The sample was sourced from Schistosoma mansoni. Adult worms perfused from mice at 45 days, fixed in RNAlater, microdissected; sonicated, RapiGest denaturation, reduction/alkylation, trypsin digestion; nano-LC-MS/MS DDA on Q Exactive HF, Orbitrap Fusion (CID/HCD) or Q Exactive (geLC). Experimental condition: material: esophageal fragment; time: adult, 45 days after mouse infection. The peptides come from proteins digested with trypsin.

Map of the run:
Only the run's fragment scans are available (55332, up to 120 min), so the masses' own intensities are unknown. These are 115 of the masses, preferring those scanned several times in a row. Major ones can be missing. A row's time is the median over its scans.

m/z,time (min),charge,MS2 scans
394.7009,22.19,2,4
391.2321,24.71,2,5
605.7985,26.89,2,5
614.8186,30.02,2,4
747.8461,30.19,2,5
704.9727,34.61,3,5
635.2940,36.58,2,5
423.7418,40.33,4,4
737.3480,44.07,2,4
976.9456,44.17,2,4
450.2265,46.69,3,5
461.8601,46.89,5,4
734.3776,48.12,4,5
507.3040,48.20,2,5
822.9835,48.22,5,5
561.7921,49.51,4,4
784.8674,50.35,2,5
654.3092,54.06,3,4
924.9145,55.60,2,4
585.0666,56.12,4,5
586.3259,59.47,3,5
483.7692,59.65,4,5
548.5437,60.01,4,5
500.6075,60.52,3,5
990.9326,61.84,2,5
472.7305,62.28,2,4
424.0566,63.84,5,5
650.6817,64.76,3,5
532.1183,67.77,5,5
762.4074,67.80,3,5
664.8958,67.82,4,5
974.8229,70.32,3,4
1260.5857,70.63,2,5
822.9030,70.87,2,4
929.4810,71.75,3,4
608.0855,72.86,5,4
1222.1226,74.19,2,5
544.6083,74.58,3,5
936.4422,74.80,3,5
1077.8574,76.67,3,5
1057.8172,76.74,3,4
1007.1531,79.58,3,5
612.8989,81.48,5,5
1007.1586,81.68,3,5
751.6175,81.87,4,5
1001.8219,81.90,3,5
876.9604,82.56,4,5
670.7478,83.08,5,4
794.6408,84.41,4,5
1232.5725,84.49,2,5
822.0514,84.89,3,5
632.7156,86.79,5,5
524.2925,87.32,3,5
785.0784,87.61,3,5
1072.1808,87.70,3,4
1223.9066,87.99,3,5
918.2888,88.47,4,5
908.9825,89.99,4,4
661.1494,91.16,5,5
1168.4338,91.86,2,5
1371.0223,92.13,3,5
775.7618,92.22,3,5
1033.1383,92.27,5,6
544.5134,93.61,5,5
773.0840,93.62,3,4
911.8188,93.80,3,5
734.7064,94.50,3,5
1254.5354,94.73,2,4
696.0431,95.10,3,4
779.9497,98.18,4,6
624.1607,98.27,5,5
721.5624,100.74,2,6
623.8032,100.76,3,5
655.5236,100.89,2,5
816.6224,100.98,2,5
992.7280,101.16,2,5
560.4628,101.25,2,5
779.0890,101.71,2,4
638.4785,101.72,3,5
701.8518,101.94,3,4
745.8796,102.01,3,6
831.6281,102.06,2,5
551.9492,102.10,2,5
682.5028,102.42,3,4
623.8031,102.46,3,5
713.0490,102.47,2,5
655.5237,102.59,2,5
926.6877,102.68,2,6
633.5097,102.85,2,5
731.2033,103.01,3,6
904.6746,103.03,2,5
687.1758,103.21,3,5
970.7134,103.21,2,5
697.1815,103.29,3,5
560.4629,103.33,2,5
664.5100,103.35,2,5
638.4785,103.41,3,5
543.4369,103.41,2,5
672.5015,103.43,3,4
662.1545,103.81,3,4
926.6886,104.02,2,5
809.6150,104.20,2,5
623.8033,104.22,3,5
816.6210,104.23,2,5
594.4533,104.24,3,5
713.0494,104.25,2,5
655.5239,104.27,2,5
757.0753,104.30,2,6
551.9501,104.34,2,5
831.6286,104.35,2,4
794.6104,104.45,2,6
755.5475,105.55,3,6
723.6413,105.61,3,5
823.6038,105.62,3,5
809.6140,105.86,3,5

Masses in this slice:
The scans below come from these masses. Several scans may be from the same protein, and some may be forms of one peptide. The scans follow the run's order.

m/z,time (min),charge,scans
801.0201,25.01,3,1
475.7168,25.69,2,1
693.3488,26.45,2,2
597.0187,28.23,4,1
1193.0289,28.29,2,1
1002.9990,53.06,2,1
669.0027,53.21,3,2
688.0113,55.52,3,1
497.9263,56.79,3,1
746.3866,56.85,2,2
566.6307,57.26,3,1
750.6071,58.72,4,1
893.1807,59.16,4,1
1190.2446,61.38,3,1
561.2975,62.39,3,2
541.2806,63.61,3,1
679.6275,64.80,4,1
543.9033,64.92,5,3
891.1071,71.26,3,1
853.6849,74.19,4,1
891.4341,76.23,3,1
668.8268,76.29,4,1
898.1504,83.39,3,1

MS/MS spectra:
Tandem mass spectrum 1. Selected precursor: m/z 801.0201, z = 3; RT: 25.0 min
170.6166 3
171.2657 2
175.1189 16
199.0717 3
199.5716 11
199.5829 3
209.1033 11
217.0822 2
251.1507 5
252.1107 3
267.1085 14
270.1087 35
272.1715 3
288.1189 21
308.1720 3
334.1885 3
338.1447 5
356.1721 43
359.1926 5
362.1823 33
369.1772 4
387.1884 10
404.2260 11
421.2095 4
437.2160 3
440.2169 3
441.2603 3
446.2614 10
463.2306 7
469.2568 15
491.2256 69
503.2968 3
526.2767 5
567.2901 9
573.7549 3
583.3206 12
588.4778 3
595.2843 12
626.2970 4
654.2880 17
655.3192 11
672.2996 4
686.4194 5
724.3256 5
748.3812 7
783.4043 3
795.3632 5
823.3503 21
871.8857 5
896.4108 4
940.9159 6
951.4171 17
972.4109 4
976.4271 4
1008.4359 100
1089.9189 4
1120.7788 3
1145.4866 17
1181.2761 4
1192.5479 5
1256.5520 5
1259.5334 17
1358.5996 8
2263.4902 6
Call: ASEVAHEATM(ox)VNHGQC(cam)C(cam)VAGTR (prob. 99%)
Peak labels: 175.1189 y(1), 404.2260 y(4), 503.2968 y(5), 823.3503 y(7), 951.4171 y(8), 1008.4359 y(9), 1145.4866 y(10), 1259.5334 y(11), 1358.5996 y(12), 972.4109 y(17)++, 288.1189 b(3), 387.1884 b(4), 595.2843 b(6), 724.3256 b(7), 795.3632 b(8), 896.4108 b(9), 1256.5520 b(12), 270.1087 b(3)-H2O, 369.1772 b(4)-H2O, 440.2169 b(5)-H2O, 359.1926 a(4), 567.2901 a(6), 199.0717 int SE-H2O, 209.1033 int AH, 217.0822 int SE, 252.1107 int NH, 267.1085 int HE, 308.1720 int VAH, 338.1447 int AHE, 437.2160 int EVAH

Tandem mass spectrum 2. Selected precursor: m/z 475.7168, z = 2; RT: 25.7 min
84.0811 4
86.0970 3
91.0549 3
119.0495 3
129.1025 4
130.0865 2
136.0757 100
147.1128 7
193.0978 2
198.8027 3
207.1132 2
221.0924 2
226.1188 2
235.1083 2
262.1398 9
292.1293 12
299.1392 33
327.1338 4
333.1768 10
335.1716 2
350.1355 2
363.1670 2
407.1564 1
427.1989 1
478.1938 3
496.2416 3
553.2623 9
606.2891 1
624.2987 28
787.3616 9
Call: YYAGYADK (prob. 99%)
Peak labels: 147.1128 y(1), 262.1398 y(2), 333.1768 y(3), 496.2416 y(4), 553.2623 y(5), 624.2987 y(6), 787.3616 y(7), 327.1338 b(2), 129.1025 y(1)-H2O, 130.0865 y(1)-NH3, 606.2891 y(6)-H2O, 299.1392 a(2), 193.0978 int GY-CO, 207.1132 int YA-CO, 221.0924 int GY, 235.1083 int YA, 292.1293 int YAG, 350.1355 int YAD, 363.1670 int AGYA, 407.1564 int GYAD, 84.0811 imm(K-NH3), 136.0757 imm(Y)

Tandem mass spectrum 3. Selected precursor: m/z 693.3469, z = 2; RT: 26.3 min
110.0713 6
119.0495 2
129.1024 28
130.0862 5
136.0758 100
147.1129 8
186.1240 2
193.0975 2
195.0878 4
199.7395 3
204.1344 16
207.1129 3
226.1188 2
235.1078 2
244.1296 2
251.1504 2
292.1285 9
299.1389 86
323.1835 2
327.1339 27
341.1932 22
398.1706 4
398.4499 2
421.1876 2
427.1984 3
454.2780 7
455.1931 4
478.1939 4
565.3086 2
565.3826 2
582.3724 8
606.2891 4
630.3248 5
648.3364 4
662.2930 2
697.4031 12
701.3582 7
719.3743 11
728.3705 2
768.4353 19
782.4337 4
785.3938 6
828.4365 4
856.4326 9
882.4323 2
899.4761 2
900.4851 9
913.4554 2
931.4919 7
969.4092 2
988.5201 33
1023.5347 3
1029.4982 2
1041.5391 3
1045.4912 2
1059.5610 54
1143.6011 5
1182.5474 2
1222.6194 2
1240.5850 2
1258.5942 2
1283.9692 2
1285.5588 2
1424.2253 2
Relative to scan 2, the neutral mass is about 435.26 Da heavier. Shared peaks include scan 2's b(2) and y(1). Shifted by that mass: that scan's y(2) to 697.4031 (y(6) here), y(3) to 768.4353 (y(7) here), y(4) to 931.4919 (y(8) here), y(5) to 988.5201 (y(9) here), y(6) to 1059.5610 (y(10) here).
Call: YYAGYADKIHGK (prob. 99%)
Peak labels: 147.1129 y(1), 204.1344 y(2), 341.1932 y(3), 454.2780 y(4), 582.3724 y(5), 697.4031 y(6), 768.4353 y(7), 931.4919 y(8), 988.5201 y(9), 1059.5610 y(10), 1222.6194 y(11), 327.1339 b(2), 398.1706 b(3), 455.1931 b(4), 1045.4912 b(9), 1182.5474 b(10), 129.1024 y(1)-H2O, 130.0862 y(1)-NH3, 186.1240 y(2)-H2O, 323.1835 y(3)-H2O, 1041.5391 y(10)-H2O, 299.1389 a(2), 427.1984 a(4), 195.0878 int HG, 207.1129 int YA-CO, 235.1078 int YA, 244.1296 int DK, 251.1504 int IH, 292.1285 int YAG, 110.0713 imm(H), 136.0758 imm(Y)
Probably co-isolated: RPVVIC(cam)GPSGC(cam)GK, 2+, precursor 693.85. Ions: 421.1876 y(4), 565.3826 b(5), 662.2930 y(7), 782.4337 b(7), 1023.5347 b(10), 1240.5850 b(12)

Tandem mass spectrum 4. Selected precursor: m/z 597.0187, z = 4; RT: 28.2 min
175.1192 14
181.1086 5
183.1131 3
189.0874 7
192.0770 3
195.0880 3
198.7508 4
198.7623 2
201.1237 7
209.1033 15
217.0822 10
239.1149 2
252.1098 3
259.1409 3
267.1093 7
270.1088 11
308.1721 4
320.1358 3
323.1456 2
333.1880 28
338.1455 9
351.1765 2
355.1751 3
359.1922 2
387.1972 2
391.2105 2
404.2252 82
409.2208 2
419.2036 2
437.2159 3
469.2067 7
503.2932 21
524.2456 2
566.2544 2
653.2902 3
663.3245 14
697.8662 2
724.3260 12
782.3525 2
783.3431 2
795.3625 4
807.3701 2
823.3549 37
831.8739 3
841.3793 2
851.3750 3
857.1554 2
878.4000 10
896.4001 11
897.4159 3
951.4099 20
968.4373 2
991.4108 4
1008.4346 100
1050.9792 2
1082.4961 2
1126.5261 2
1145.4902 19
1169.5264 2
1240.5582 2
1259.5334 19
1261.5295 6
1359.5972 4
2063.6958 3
Compared with scan 1, the neutral mass is about 15.99 Da lighter. The peaks in common include scan 1's y(1), y(4), y(5), y(7), y(8), y(9), y(10) and y(11). Shifted by that mass: that scan's b(12) to 1240.5582.
Call: ASEVAHEATMVNHGQC(cam)C(cam)VAGTR (prob. 98%)
Peak labels: 175.1192 y(1), 333.1880 y(3), 404.2252 y(4), 503.2932 y(5), 663.3245 y(6), 823.3549 y(7), 951.4099 y(8), 1008.4346 y(9), 1145.4902 y(10), 1259.5334 y(11), 724.3260 b(7), 795.3625 b(8), 1126.5261 b(11), 1240.5582 b(12), 991.4108 b(18)++, 259.1409 y(2)-NH3, 387.1972 y(4)-NH3, 270.1088 b(3)-H2O, 878.4000 b(9)-H2O, 181.1086 int AH-CO, 189.0874 int SE-CO, 195.0880 int HG, 209.1033 int AH, 217.0822 int SE, 239.1149 int HE-CO, 252.1098 int NH, 267.1093 int HE, 308.1721 int VAH, 320.1358 int AHE-H2O, 323.1456 int HGQ, 338.1455 int AHE, 351.1765 int VNH, 437.2159 int EVAH

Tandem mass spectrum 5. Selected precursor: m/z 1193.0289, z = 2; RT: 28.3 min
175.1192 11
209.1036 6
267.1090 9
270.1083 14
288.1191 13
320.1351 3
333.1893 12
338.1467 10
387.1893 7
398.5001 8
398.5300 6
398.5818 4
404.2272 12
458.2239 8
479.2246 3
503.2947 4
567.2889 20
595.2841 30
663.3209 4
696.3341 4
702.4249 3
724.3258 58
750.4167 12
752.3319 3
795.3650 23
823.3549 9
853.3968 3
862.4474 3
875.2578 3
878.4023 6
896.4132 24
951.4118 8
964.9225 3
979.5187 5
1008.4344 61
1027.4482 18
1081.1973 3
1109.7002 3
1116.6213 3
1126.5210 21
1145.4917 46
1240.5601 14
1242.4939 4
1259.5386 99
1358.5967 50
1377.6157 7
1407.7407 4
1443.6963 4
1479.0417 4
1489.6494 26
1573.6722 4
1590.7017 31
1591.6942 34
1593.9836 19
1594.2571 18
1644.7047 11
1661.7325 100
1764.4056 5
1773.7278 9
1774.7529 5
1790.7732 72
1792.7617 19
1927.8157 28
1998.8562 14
Same neutral mass as scan 4, at another charge and at about the same time. Shared peaks include that scan's y(4), y(5), y(6), y(7), y(8), y(9), y(10) and y(11).
Call: ASEVAHEATMVNHGQC(cam)C(cam)VAGTR (prob. 99%)
Peak labels: 175.1192 y(1), 333.1893 y(3), 404.2272 y(4), 503.2947 y(5), 663.3209 y(6), 823.3549 y(7), 951.4118 y(8), 1008.4344 y(9), 1145.4917 y(10), 1259.5386 y(11), 1358.5967 y(12), 1489.6494 y(13), 1590.7017 y(14), 1661.7325 y(15), 1790.7732 y(16), 1927.8157 y(17), 1998.8562 y(18), 288.1191 b(3), 387.1893 b(4), 458.2239 b(5), 595.2841 b(6), 724.3258 b(7), 795.3650 b(8), 896.4132 b(9), 1027.4482 b(10), 1126.5210 b(11), 1240.5601 b(12), 1377.6157 b(13), 1242.4939 y(11)-NH3, 1573.6722 y(14)-NH3, 1644.7047 y(15)-NH3, 1773.7278 y(16)-NH3, 270.1083 b(3)-H2O, 878.4023 b(9)-H2O, 567.2889 a(6), 696.3341 a(7), 209.1036 int AH, 267.1090 int HE, 320.1351 int AHE-H2O, 338.1467 int AHE, 1591.6942 y(14) isotope

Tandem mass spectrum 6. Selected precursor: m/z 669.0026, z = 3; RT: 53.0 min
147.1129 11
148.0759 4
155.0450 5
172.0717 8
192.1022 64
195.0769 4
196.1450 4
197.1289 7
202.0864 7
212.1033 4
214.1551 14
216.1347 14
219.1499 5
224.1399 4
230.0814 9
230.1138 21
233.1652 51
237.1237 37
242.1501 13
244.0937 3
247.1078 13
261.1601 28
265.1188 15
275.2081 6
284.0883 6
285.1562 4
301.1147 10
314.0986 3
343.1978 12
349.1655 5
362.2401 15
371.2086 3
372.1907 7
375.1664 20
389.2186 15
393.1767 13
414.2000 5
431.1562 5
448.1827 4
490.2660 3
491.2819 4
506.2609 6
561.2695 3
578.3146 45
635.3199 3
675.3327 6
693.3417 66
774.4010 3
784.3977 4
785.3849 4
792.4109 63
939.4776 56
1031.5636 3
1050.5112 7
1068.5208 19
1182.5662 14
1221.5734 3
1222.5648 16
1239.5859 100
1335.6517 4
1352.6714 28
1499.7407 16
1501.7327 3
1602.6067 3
Call: YTQLFIGNEFVDSESKK (prob. 99%)
Peak labels: 147.1129 y(1), 275.2081 y(2), 362.2401 y(3), 491.2819 y(4), 578.3146 y(5), 693.3417 y(6), 792.4109 y(7), 939.4776 y(8), 1068.5208 y(9), 1182.5662 y(10), 1239.5859 y(11), 1352.6714 y(12), 1499.7407 y(13), 265.1188 b(2), 393.1767 b(3), 506.2609 b(4), 675.3327 y(6)-H2O, 774.4010 y(7)-H2O, 1050.5112 y(9)-H2O, 1221.5734 y(11)-H2O, 1222.5648 y(11)-NH3, 1335.6517 y(12)-NH3, 247.1078 b(2)-H2O, 375.1664 b(3)-H2O, 635.3199 b(5)-H2O, 237.1237 a(2), 172.0717 int GN, 212.1033 int TQ-H2O, 214.1551 int QL-CO, 216.1347 int SK, 230.1138 int TQ, 233.1652 int LF-CO, 242.1501 int QL, 244.0937 int NE, 261.1601 int LF, 285.1562 int IGN, 301.1147 int GNE, 343.1978 int TQL, 389.2186 int QLF, 414.2000 int IGNE, 448.1827 int GNEF, 490.2660 int TQLF

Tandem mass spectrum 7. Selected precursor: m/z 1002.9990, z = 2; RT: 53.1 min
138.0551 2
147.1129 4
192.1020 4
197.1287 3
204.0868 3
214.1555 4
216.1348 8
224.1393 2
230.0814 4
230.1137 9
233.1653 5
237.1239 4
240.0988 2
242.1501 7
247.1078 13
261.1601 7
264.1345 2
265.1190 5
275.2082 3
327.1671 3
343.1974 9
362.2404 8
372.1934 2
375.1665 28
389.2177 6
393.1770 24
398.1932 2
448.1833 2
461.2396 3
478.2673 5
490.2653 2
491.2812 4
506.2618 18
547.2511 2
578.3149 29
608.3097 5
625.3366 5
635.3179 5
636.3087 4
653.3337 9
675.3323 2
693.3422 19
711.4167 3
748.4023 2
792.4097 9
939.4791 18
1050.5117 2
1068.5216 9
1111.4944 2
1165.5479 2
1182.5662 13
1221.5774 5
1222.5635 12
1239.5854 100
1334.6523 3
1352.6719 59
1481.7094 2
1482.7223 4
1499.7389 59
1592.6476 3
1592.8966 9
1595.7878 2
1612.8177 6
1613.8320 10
The same neutral mass as scan 6, at another charge and at about the same time. The peaks in common include scan 6's y(6), y(7), y(8), y(9), y(10), y(11), y(12) and y(13).
Call: YTQLFIGNEFVDSESKK (prob. 99%)
Peak labels: 147.1129 y(1), 275.2082 y(2), 362.2404 y(3), 491.2812 y(4), 578.3149 y(5), 693.3422 y(6), 792.4097 y(7), 939.4791 y(8), 1068.5216 y(9), 1182.5662 y(10), 1239.5854 y(11), 1352.6719 y(12), 1499.7389 y(13), 1612.8177 y(14), 265.1190 b(2), 393.1770 b(3), 506.2618 b(4), 653.3337 b(5), 675.3323 y(6)-H2O, 461.2396 y(8)-H2O++, 1050.5117 y(9)-H2O, 1165.5479 y(10)-NH3, 1221.5774 y(11)-H2O, 1222.5635 y(11)-NH3, 1334.6523 y(12)-H2O, 1482.7223 y(13)-NH3, 1595.7878 y(14)-NH3, 247.1078 b(2)-H2O, 375.1665 b(3)-H2O, 635.3179 b(5)-H2O, 636.3087 b(5)-NH3, 748.4023 b(6)-H2O, 237.1239 a(2), 478.2673 a(4), 625.3366 a(5), 214.1555 int QL-CO, 216.1348 int SK, 230.1137 int TQ, 233.1653 int LF-CO, 242.1501 int QL, 261.1601 int LF, 343.1974 int TQL, 389.2177 int QLF, 448.1833 int GNEF, 490.2653 int TQLF, 1613.8320 y(14) isotope

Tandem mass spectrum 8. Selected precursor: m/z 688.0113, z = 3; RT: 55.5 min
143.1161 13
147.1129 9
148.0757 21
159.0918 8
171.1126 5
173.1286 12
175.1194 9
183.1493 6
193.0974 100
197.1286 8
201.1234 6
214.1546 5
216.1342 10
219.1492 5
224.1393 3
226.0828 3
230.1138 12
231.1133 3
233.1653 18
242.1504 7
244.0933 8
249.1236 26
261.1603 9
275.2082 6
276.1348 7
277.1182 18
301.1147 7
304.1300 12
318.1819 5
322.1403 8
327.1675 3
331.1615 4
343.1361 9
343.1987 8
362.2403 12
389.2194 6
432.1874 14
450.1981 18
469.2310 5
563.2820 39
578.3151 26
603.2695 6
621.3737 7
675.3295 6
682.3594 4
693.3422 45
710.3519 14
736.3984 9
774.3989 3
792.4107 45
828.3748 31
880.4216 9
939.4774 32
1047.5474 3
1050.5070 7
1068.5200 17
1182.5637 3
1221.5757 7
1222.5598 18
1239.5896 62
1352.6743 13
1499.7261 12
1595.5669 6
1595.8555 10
Against scan 6, the neutral mass is about 57.03 Da heavier. Shared peaks include scan 6's y(6), y(7), y(8), y(9), y(10), y(11), y(12) and y(13). Shifted by that mass: that scan's b(2) to 322.1403, b(3) to 450.1981, b(4) to 563.2820.
Call: (cam)-YTQLFIGNEFVDSESKK (prob. 75%)
Peak labels: 147.1129 y(1), 275.2082 y(2), 362.2403 y(3), 578.3151 y(5), 693.3422 y(6), 792.4107 y(7), 939.4774 y(8), 1068.5200 y(9), 1182.5637 y(10), 1239.5896 y(11), 1352.6743 y(12), 1499.7261 y(13), 322.1403 b(2), 450.1981 b(3), 563.2820 b(4), 710.3519 b(5), 675.3295 y(6)-H2O, 774.3989 y(7)-H2O, 1050.5070 y(9)-H2O, 1221.5757 y(11)-H2O, 1222.5598 y(11)-NH3, 304.1300 b(2)-H2O, 432.1874 b(3)-H2O, 193.0974 a(1), 682.3594 a(5), 171.1126 int IG, 214.1546 int QL-CO, 216.1342 int SK, 226.0828 int NE-H2O, 230.1138 int TQ, 233.1653 int LF-CO, 242.1504 int QL, 244.0933 int NE, 249.1236 int EF-CO, 261.1603 int LF, 277.1182 int EF, 301.1147 int GNE, 318.1819 int FIG, 343.1987 int TQL, 389.2194 int QLF

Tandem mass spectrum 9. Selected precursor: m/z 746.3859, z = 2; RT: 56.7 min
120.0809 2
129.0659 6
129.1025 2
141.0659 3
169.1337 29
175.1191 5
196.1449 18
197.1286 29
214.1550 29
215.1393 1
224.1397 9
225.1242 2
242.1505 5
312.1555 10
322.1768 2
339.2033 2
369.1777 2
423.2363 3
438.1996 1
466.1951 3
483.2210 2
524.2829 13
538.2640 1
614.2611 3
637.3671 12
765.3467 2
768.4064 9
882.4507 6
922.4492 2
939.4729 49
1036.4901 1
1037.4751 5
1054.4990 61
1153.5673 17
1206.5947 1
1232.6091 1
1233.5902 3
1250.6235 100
Call: QLPVDGNMITFTR (prob. 99%)
Peak labels: 175.1191 y(1), 423.2363 y(3), 524.2829 y(4), 637.3671 y(5), 768.4064 y(6), 882.4507 y(7), 939.4729 y(8), 1054.4990 y(9), 1153.5673 y(10), 1250.6235 y(11), 242.1505 b(2), 339.2033 b(3), 922.4492 y(8)-NH3, 1036.4901 y(9)-H2O, 1037.4751 y(9)-NH3, 1232.6091 y(11)-H2O, 1233.5902 y(11)-NH3, 224.1397 b(2)-H2O, 225.1242 b(2)-NH3, 322.1768 b(3)-NH3, 214.1550 a(2), 169.1337 int PV-CO, 197.1286 int PV, 215.1393 int IT, 312.1555 int PVD, 369.1777 int PVDG, 483.2210 int PVDGN, 614.2611 int PVDGNM, 120.0809 imm(F)

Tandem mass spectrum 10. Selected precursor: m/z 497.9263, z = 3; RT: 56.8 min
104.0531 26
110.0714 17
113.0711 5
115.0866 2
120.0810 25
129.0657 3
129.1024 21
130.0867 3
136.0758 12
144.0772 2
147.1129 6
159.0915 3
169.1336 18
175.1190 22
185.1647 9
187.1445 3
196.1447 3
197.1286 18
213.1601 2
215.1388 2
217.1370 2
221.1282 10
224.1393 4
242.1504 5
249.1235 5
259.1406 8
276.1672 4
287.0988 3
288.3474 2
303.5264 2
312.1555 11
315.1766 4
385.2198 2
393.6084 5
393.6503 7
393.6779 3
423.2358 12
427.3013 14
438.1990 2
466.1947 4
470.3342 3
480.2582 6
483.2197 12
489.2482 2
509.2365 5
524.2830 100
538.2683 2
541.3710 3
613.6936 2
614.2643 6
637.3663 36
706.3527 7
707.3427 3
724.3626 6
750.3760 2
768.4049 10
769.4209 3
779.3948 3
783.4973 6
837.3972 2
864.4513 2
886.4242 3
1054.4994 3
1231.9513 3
Same neutral mass as scan 9, at another charge and at about the same time. Shared peaks include that scan's b(2), y(1), y(3), y(4), y(5), y(6) and y(9).
Call: QLPVDGNMITFTR (prob. 99%)
Peak labels: 175.1190 y(1), 276.1672 y(2), 423.2358 y(3), 524.2830 y(4), 637.3663 y(5), 768.4049 y(6), 1054.4994 y(9), 242.1504 b(2), 724.3626 b(7), 259.1406 y(2)-NH3, 224.1393 b(2)-H2O, 706.3527 b(7)-H2O, 707.3427 b(7)-NH3, 837.3972 b(8)-H2O, 169.1336 int PV-CO, 187.1445 int IT-CO, 197.1286 int PV, 215.1388 int IT, 221.1282 int TF-CO, 249.1235 int TF, 287.0988 int DGN, 312.1555 int PVD, 483.2197 int PVDGN, 614.2643 int PVDGNM, 104.0531 imm(M), 120.0810 imm(F)

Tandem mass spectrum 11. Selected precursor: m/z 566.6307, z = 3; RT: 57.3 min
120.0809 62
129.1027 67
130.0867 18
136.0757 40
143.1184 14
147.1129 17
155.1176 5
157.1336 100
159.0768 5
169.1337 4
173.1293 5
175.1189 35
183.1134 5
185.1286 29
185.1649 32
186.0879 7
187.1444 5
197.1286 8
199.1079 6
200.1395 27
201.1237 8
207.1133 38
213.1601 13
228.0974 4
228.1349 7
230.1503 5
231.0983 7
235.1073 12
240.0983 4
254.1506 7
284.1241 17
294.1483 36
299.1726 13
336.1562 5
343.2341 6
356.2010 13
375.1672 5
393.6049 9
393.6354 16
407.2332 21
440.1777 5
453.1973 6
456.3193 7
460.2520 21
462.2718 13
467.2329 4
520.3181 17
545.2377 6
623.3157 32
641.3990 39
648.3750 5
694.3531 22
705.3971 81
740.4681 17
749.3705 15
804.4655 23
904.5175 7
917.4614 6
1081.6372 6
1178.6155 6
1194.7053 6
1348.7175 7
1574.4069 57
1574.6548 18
Call: AISFTGSTEVGQLIM(ox)K (prob. 99%)
Peak labels: 147.1129 y(1), 294.1483 y(2), 407.2332 y(3), 520.3181 y(4), 648.3750 y(5), 705.3971 y(6), 804.4655 y(7), 1178.6155 y(11), 185.1286 b(2), 129.1027 y(1)-H2O, 130.0867 y(1)-NH3, 230.1503 y(2)-CH4SO, 343.2341 y(3)-CH4SO, 456.3193 y(4)-CH4SO, 641.3990 y(6)-CH4SO, 740.4681 y(7)-CH4SO, 254.1506 b(3)-H2O, 157.1336 a(2), 299.1726 int GQL, 336.1562 int SFT, 120.0809 imm(F)

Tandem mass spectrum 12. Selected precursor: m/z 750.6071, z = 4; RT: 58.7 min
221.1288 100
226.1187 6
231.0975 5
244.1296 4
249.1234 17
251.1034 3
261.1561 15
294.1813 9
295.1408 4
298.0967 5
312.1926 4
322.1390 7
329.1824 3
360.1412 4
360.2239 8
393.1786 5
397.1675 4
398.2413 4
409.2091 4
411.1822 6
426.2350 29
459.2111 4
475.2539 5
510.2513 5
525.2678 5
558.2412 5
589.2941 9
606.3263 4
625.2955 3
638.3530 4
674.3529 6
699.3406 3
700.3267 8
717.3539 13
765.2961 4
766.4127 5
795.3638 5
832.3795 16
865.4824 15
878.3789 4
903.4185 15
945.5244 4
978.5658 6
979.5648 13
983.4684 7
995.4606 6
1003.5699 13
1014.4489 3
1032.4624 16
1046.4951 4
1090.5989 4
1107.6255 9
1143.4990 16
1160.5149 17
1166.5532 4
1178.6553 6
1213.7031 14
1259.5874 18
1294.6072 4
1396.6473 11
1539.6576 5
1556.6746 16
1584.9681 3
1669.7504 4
Call: TFPTINPTTEEVIC(cam)HVQEADQNDVNK (prob. 99%)
Peak labels: 261.1561 y(2), 360.2239 y(3), 475.2539 y(4), 589.2941 y(5), 717.3539 y(6), 832.3795 y(7), 903.4185 y(8), 1032.4624 y(9), 1160.5149 y(10), 1259.5874 y(11), 1396.6473 y(12), 1556.6746 y(13), 1669.7504 y(14), 249.1234 b(2), 674.3529 b(6), 244.1296 y(2)-NH3, 699.3406 y(6)-H2O, 700.3267 y(6)-NH3, 1014.4489 y(9)-H2O, 1143.4990 y(10)-NH3, 1539.6576 y(13)-NH3, 221.1288 a(2), 231.0975 int TE, 294.1813 int PTI-H2O, 298.0967 int C(cam)H, 312.1926 int PTI, 329.1824 int TIN, 360.1412 int TEE, 397.1675 int C(cam)HV, 411.1822 int IC(cam)H, 426.2350 int PTIN, 459.2111 int TEEV, 510.2513 int VIC(cam)H, 558.2412 int PTTEE

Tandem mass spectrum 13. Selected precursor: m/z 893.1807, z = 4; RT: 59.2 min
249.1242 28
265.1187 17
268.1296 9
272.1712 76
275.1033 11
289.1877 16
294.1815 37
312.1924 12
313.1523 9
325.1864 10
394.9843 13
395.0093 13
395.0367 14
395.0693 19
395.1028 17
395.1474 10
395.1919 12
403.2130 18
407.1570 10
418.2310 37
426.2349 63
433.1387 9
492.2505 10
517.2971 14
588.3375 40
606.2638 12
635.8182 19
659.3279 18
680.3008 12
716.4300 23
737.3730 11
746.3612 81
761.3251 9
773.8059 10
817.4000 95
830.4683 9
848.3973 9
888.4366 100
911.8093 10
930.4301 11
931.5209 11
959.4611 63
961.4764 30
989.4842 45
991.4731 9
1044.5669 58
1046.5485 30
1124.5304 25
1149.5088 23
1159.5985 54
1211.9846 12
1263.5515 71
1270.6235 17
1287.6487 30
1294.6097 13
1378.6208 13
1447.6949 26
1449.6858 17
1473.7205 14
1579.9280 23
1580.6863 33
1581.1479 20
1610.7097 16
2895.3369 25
Against scan 12, this peptide measures about 570.29 Da heavier. Shared peaks include that scan's b(2). Moved by the same mass: that scan's y(5) to 1159.5985 (y(11) here), y(6) to 1287.6487 (y(12) here), y(8) to 1473.7205 (y(14) here).
Call: TFPTINPTTEEVIC(cam)HVQEADQN(deam)DVNKAVEAAK (prob. 90%)
Peak labels: 289.1877 y(3), 418.2310 y(4), 517.2971 y(5), 588.3375 y(6), 716.4300 y(7), 830.4683 y(8), 1044.5669 y(10), 1159.5985 y(11), 1287.6487 y(12), 1473.7205 y(14), 737.3730 y(14)++, 249.1242 b(2), 1270.6235 y(12)-NH3, 635.8182 y(12)-NH3++, 294.1815 int PTI-H2O, 312.1924 int PTI, 313.1523 int NPT, 325.1864 int INP, 426.2349 int PTIN

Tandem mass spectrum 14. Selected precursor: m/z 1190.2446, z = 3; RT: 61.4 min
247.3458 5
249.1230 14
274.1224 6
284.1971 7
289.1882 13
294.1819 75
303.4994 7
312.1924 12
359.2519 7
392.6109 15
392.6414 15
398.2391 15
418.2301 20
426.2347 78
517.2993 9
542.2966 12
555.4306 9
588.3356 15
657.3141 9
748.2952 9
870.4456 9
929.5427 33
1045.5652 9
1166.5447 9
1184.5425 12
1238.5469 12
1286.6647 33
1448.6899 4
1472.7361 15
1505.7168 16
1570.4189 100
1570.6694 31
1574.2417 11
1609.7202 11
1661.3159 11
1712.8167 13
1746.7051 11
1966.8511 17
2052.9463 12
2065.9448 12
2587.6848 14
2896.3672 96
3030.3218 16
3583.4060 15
Compared with scan 13, the neutral mass is about 0.98 Da lighter. Shared peaks include scan 13's b(2), y(3), y(4), y(5) and y(6). Shifted by that mass: that scan's y(12) to 1286.6647, y(14) to 1472.7361.
Call: TFPTINPTTEEVIC(cam)HVQEADQNDVNKAVEAAK (prob. 90%)
Peak labels: 289.1882 y(3), 418.2301 y(4), 517.2993 y(5), 588.3356 y(6), 929.5427 y(9), 1286.6647 y(12), 1472.7361 y(14), 249.1230 b(2), 1712.8167 y(16)-NH3, 542.2966 b(5)-H2O, 294.1819 int PTI-H2O, 312.1924 int PTI, 426.2347 int PTIN, 657.3141 int PTTEEV

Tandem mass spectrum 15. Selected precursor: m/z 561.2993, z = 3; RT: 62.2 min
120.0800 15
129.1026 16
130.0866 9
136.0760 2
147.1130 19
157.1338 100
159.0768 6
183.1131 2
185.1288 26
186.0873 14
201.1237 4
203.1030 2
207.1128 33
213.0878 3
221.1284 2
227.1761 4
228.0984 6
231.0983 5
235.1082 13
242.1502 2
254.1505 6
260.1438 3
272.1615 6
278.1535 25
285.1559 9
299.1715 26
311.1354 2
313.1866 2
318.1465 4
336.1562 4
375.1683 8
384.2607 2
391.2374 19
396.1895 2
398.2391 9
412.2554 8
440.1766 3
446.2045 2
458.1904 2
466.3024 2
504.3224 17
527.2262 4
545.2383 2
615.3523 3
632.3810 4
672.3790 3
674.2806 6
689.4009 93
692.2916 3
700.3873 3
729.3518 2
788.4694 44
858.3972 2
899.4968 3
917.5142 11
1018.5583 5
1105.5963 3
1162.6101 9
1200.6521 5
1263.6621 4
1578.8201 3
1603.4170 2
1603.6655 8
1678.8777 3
Compared with scan 11, the neutral mass is about 15.99 Da lighter. Shared peaks include scan 11's b(2) and y(1). Moved by the same mass: scan 11's y(2) to 278.1535, y(3) to 391.2374, y(4) to 504.3224, y(5) to 632.3810, y(6) to 689.4009.
Call: AISFTGSTEVGQLIMK (prob. 99%)
Peak labels: 147.1130 y(1), 278.1535 y(2), 391.2374 y(3), 504.3224 y(4), 632.3810 y(5), 689.4009 y(6), 788.4694 y(7), 917.5142 y(8), 1018.5583 y(9), 1105.5963 y(10), 1162.6101 y(11), 1263.6621 y(12), 185.1288 b(2), 272.1615 b(3), 129.1026 y(1)-H2O, 130.0866 y(1)-NH3, 260.1438 y(2)-H2O, 615.3523 y(5)-NH3, 672.3790 y(6)-NH3, 899.4968 y(8)-H2O, 254.1505 b(3)-H2O, 157.1338 a(2), 159.0768 int TG, 183.1131 int IS-H2O, 186.0873 int GQ, 201.1237 int IS, 203.1030 int TE-CO, 207.1128 int SF-CO, 213.0878 int TE-H2O, 227.1761 int LI, 231.0983 int TE, 235.1082 int SF, 242.1502 int QL, 285.1559 int VGQ, 299.1715 int GQL, 318.1465 int SFT-H2O, 336.1562 int SFT, 398.2391 int VGQL, 412.2554 int GQLI, 120.0800 imm(F)

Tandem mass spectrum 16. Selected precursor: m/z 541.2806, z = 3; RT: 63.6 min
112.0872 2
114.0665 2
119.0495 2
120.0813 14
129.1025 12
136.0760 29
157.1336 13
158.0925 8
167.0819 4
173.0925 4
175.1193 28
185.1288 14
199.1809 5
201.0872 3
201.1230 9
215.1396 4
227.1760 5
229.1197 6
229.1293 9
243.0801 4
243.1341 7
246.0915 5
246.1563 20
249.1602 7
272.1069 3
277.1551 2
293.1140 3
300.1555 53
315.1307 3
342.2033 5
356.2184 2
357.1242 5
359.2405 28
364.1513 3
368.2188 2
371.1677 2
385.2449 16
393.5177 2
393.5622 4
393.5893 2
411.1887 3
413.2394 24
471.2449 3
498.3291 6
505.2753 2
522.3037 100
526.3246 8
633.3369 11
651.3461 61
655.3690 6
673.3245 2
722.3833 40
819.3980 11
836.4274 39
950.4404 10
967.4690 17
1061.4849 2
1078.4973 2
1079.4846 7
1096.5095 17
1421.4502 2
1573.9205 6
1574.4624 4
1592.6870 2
Call: LADLIEMNAEYIAR (prob. 99%)
Peak labels: 175.1193 y(1), 246.1563 y(2), 359.2405 y(3), 522.3037 y(4), 651.3461 y(5), 722.3833 y(6), 836.4274 y(7), 967.4690 y(8), 1096.5095 y(9), 185.1288 b(2), 300.1555 b(3), 413.2394 b(4), 526.3246 b(5), 655.3690 b(6), 158.0925 y(1)-NH3, 229.1293 y(2)-NH3, 505.2753 y(4)-NH3, 633.3369 y(5)-H2O, 819.3980 y(7)-NH3, 950.4404 y(8)-NH3, 1078.4973 y(9)-H2O, 1079.4846 y(9)-NH3, 157.1336 a(2), 385.2449 a(4), 498.3291 a(5), 173.0925 int AE-CO, 199.1809 int LI-CO, 201.0872 int AE, 201.1230 int DL-CO, 215.1396 int IE-CO, 227.1760 int LI, 229.1197 int DL, 243.1341 int IE, 246.0915 int MN, 249.1602 int YI-CO, 277.1551 int YI, 293.1140 int EY, 315.1307 int NAE, 342.2033 int DLI, 356.2184 int LIE, 364.1513 int AEY, 471.2449 int DLIE, 112.0872 imm(R-NH3), 136.0760 imm(Y)

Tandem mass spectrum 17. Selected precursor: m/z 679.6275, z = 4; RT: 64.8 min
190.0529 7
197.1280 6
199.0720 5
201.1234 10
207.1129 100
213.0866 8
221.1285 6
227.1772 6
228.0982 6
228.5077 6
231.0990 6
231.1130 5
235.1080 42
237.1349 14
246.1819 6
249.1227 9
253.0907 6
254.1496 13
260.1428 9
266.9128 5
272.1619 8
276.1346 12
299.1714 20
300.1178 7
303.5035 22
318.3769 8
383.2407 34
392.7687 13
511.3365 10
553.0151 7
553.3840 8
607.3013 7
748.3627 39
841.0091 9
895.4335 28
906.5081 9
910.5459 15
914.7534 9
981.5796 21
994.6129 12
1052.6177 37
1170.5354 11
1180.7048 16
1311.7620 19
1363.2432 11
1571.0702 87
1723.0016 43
Against scan 15, the neutral mass is about 1033.60 Da heavier. Recurring here: that scan's b(3). Shifted by that mass: scan 15's y(1) to 1180.7048 (y(11) here), y(2) to 1311.7620 (y(12) here), y(6) to 1723.0016 (y(16) here).
Call: AISFTGSTEVGQLIMKAAATNIKHVK (prob. 90%)
Peak labels: 246.1819 y(2), 383.2407 y(3), 511.3365 y(4), 910.5459 y(8), 981.5796 y(9), 1052.6177 y(10), 1180.7048 y(11), 1311.7620 y(12), 1723.0016 y(16), 272.1619 b(3), 254.1496 b(3)-H2O, 299.1714 int GQL

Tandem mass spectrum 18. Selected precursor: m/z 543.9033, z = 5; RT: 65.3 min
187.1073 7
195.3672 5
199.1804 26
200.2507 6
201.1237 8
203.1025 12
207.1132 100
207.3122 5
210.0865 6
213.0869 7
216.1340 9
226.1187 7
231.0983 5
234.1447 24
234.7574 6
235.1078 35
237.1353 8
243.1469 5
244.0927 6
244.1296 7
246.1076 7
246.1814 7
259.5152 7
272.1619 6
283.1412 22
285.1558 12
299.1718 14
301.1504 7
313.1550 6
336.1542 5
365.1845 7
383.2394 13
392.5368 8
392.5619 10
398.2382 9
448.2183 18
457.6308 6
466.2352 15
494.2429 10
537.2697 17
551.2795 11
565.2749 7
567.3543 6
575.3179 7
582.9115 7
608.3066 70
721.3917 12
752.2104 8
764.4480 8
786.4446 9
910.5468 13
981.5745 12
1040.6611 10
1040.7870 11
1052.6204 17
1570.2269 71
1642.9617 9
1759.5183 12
The same neutral mass as scan 17, at another charge and at about the same time. Recurring here: that scan's b(3), y(2), y(3), y(8), y(9) and y(10).
Call: AISFTGSTEVGQLIMKAAATNIKHVK (prob. 60%)
Peak labels: 246.1814 y(2), 383.2394 y(3), 910.5468 y(8), 981.5745 y(9), 1052.6204 y(10), 272.1619 b(3)

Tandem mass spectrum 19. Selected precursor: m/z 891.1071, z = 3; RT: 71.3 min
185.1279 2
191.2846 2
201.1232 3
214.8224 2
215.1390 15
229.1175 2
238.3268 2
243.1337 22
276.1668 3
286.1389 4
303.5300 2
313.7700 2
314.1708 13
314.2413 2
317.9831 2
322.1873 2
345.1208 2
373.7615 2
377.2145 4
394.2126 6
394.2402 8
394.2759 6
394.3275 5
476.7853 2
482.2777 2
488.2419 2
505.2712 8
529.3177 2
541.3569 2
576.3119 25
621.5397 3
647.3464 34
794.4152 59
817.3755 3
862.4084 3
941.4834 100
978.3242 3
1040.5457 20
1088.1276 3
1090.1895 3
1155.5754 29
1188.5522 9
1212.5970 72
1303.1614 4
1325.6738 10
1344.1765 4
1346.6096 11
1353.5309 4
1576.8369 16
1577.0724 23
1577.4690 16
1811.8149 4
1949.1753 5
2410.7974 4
Call: LEAMDNGKTVESALGDVFFAAQTTR (prob. 99%)
Peak labels: 276.1668 y(2), 377.2145 y(3), 505.2712 y(4), 576.3119 y(5), 647.3464 y(6), 794.4152 y(7), 941.4834 y(8), 1040.5457 y(9), 1155.5754 y(10), 1212.5970 y(11), 1325.6738 y(12), 243.1337 b(2), 314.1708 b(3), 1188.5522 b(11), 1346.6096 b(13), 488.2419 y(4)-NH3, 215.1390 a(2), 185.1279 int AL, 201.1232 int TV, 229.1175 int VE, 286.1389 int LGD, 394.2126 int VFF

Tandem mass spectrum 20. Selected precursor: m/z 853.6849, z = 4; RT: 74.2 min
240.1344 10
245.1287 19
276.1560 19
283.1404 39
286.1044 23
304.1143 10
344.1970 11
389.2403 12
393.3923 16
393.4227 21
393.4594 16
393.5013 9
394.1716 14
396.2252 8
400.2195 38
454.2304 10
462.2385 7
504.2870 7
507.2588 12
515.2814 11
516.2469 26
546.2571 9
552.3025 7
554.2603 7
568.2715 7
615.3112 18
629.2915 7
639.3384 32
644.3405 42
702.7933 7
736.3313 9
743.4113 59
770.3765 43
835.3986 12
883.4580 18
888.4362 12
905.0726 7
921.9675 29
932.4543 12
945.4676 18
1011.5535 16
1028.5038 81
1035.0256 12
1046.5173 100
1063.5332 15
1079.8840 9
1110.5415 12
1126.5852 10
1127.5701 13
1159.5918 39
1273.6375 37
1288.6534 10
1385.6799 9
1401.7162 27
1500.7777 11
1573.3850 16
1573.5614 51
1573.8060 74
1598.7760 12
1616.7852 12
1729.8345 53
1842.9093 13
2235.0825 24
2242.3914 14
Call: KVGDPFVSDTIQGPQIDNVQFDKIMSYIEK (prob. 99%)
Peak labels: 276.1560 y(2), 389.2403 y(3), 552.3025 y(4), 639.3384 y(5), 770.3765 y(6), 883.4580 y(7), 1011.5535 y(8), 1126.5852 y(9), 1273.6375 y(10), 1401.7162 y(11), 1500.7777 y(12), 1729.8345 y(14), 921.9675 y(15)++, 400.2195 b(4), 644.3405 b(6), 743.4113 b(7), 945.4676 b(9), 1046.5173 b(10), 1159.5918 b(11), 240.1344 b(5)-H2O++, 1028.5038 b(10)-H2O, 245.1287 int PF, 283.1404 int QGP, 286.1044 int SDT-H2O, 304.1143 int SDT, 344.1970 int PFV, 396.2252 int IQGP, 454.2304 int PQID, 546.2571 int PFVSD, 568.2715 int PQIDN

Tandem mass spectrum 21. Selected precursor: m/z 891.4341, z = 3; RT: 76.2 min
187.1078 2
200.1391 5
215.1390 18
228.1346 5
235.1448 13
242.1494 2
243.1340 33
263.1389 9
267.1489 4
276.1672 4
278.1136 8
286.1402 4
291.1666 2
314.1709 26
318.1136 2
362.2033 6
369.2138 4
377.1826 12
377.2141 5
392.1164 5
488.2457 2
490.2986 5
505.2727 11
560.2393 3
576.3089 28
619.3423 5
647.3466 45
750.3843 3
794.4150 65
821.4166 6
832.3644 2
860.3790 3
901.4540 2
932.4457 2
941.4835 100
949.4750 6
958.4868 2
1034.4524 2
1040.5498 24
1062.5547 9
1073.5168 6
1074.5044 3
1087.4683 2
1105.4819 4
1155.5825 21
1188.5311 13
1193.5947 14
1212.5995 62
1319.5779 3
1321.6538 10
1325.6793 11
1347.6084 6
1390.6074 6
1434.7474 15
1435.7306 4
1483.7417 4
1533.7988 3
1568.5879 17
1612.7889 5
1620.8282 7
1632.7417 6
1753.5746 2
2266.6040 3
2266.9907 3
Call: LEAMDN(deam)GKTVESALGDVFFAAQTTR (prob. 50%)
Peak labels: 276.1672 y(2), 377.2141 y(3), 505.2727 y(4), 576.3089 y(5), 647.3466 y(6), 794.4150 y(7), 941.4835 y(8), 1040.5498 y(9), 1155.5825 y(10), 1212.5995 y(11), 1325.6793 y(12), 1483.7417 y(14), 1612.7889 y(15), 243.1340 b(2), 314.1709 b(3), 560.2393 b(5), 860.3790 b(8), 1347.6084 b(13), 1632.7417 b(16), 488.2457 y(4)-NH3, 215.1390 a(2), 242.1494 int ALG, 286.1402 int LGD, 318.1136 int AMD

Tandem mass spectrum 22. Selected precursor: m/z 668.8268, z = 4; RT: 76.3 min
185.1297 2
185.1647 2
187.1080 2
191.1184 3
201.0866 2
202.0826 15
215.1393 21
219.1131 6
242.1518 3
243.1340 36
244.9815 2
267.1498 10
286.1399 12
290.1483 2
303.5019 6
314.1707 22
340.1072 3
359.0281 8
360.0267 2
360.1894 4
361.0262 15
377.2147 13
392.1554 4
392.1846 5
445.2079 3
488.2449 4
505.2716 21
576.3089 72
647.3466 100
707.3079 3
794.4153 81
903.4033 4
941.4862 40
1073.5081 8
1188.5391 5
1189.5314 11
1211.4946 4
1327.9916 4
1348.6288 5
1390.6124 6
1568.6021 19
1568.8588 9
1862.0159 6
Relative to scan 19, this peptide measures about 0.98 Da heavier. Shared peaks include that scan's b(2), b(3), y(3), y(4), y(5), y(6), y(7) and y(8). Moved by the same mass: scan 19's b(11) to 1189.5314.
Call: LEAMDN(deam)GKTVESALGDVFFAAQTTR (prob. 90%)
Peak labels: 377.2147 y(3), 505.2716 y(4), 576.3089 y(5), 647.3466 y(6), 794.4153 y(7), 941.4862 y(8), 243.1340 b(2), 314.1707 b(3), 445.2079 b(4), 1189.5314 b(11), 360.1894 y(3)-NH3, 488.2449 y(4)-NH3, 215.1393 a(2), 185.1297 int AL, 191.1184 int FA-CO, 201.0866 int EA, 219.1131 int FA, 242.1518 int ALG, 286.1399 int LGD, 290.1483 int FAA

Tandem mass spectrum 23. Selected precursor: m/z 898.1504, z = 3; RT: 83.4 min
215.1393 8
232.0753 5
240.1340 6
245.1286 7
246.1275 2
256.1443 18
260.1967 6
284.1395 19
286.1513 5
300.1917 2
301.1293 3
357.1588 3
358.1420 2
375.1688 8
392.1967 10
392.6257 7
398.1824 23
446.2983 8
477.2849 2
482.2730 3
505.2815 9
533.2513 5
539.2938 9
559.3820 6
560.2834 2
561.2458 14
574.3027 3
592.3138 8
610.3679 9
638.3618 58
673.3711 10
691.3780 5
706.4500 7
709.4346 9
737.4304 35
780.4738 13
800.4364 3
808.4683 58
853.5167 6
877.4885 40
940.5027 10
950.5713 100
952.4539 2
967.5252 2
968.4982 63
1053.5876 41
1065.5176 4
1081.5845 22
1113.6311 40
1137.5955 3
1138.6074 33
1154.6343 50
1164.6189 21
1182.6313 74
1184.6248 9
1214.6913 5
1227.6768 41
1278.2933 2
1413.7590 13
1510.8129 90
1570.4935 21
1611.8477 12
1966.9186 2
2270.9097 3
Call: REPVGVVAC(cam)ITPWNYPFFLSVLK (prob. 99%)
Peak labels: 260.1967 y(2), 446.2983 y(4), 559.3820 y(5), 706.4500 y(6), 853.5167 y(7), 950.5713 y(8), 1113.6311 y(9), 1227.6768 y(10), 1413.7590 y(11), 1510.8129 y(12), 1611.8477 y(13), 286.1513 b(2), 482.2730 b(4), 539.2938 b(5), 638.3618 b(6), 737.4304 b(7), 808.4683 b(8), 968.4982 b(9), 1081.5845 b(10), 1182.6313 b(11), 215.1393 y(4)-NH3++, 1164.6189 b(11)-H2O, 610.3679 a(6), 709.4346 a(7), 780.4738 a(8), 940.5027 a(9), 1053.5876 a(10), 1154.6343 a(11), 232.0753 int AC(cam), 245.1286 int PF, 256.1443 int PW-CO, 284.1395 int PW, 300.1917 int LSV, 301.1293 int WN, 357.1588 int C(cam)IT-H2O, 375.1688 int C(cam)IT, 392.1967 int PFF, 398.1824 int PWN, 505.2815 int PFFL, 561.2458 int PWNY, 592.3138 int PFFLS, 691.3780 int PFFLSV

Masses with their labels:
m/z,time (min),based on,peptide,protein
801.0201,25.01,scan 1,ASEVAHEATM(ox)VNHGQC(cam)C(cam)VAGTR,"Aldehyde dehydrogenase,putative (G4LWI3)"
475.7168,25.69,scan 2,YYAGYADK,"Aldehyde dehydrogenase,putative (G4LWI3)"
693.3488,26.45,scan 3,YYAGYADKIHGK,"Aldehyde dehydrogenase,putative (G4LWI3)"
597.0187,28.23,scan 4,ASEVAHEATMVNHGQC(cam)C(cam)VAGTR,"Aldehyde dehydrogenase,putative (G4LWI3)"
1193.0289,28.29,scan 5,ASEVAHEATMVNHGQC(cam)C(cam)VAGTR,"Aldehyde dehydrogenase,putative (G4LWI3)"
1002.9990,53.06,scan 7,YTQLFIGNEFVDSESKK,"Aldehyde dehydrogenase,putative (G4LWI3)"
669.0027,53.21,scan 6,YTQLFIGNEFVDSESKK,"Aldehyde dehydrogenase,putative (G4LWI3)"
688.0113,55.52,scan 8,(cam)-YTQLFIGNEFVDSESKK (uncertain),"Aldehyde dehydrogenase,putative (G4LWI3), if the peptide is right"
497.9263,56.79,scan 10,QLPVDGNMITFTR,"Aldehyde dehydrogenase,putative (G4LWI3)"
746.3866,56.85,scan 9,QLPVDGNMITFTR,"Aldehyde dehydrogenase,putative (G4LWI3)"
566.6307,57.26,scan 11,AISFTGSTEVGQLIM(ox)K,"Aldehyde dehydrogenase,putative (G4LWI3)"
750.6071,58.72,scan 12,TFPTINPTTEEVIC(cam)HVQEADQNDVNK,"Aldehyde dehydrogenase,putative (G4LWI3)"
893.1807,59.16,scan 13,TFPTINPTTEEVIC(cam)HVQEADQN(deam)DVNKAVEAAK,"Aldehyde dehydrogenase,putative (G4LWI3)"
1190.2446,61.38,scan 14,TFPTINPTTEEVIC(cam)HVQEADQNDVNKAVEAAK,"Aldehyde dehydrogenase,putative (G4LWI3)"
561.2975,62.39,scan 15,AISFTGSTEVGQLIMK,"Aldehyde dehydrogenase,putative (G4LWI3)"
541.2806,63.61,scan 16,LADLIEMNAEYIAR,"Aldehyde dehydrogenase,putative (G4LWI3)"
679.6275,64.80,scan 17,AISFTGSTEVGQLIMKAAATNIKHVK,"Aldehyde dehydrogenase,putative (G4LWI3)"
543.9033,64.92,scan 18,AISFTGSTEVGQLIMKAAATNIKHVK (uncertain),"Aldehyde dehydrogenase,putative (G4LWI3), if the peptide is right"
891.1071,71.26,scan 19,LEAMDNGKTVESALGDVFFAAQTTR,"Aldehyde dehydrogenase,putative (G4LWI3)"
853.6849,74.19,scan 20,KVGDPFVSDTIQGPQIDNVQFDKIMSYIEK,"Aldehyde dehydrogenase,putative (G4LWI3)"
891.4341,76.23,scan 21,LEAMDN(deam)GKTVESALGDVFFAAQTTR (only a guess),"Aldehyde dehydrogenase,putative (G4LWI3), if the peptide is right"
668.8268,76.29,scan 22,LEAMDN(deam)GKTVESALGDVFFAAQTTR,"Aldehyde dehydrogenase,putative (G4LWI3)"
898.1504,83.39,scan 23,REPVGVVAC(cam)ITPWNYPFFLSVLK,"Aldehyde dehydrogenase,putative (G4LWI3)"

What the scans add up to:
- Scans 1, 2, 3, 4, 5, 6, 7, 9, 10, 11, 12, 13, 14, 15, 16, 17, 19, 20, 22 and 23: 13 peptides of Aldehyde dehydrogenase,putative (G4LWI3). These scans cover residues 12-60, 84-170, 232-257, 277-298 and 321-350 of its 491 residues. Scans 8, 18 and 21 may belong here too.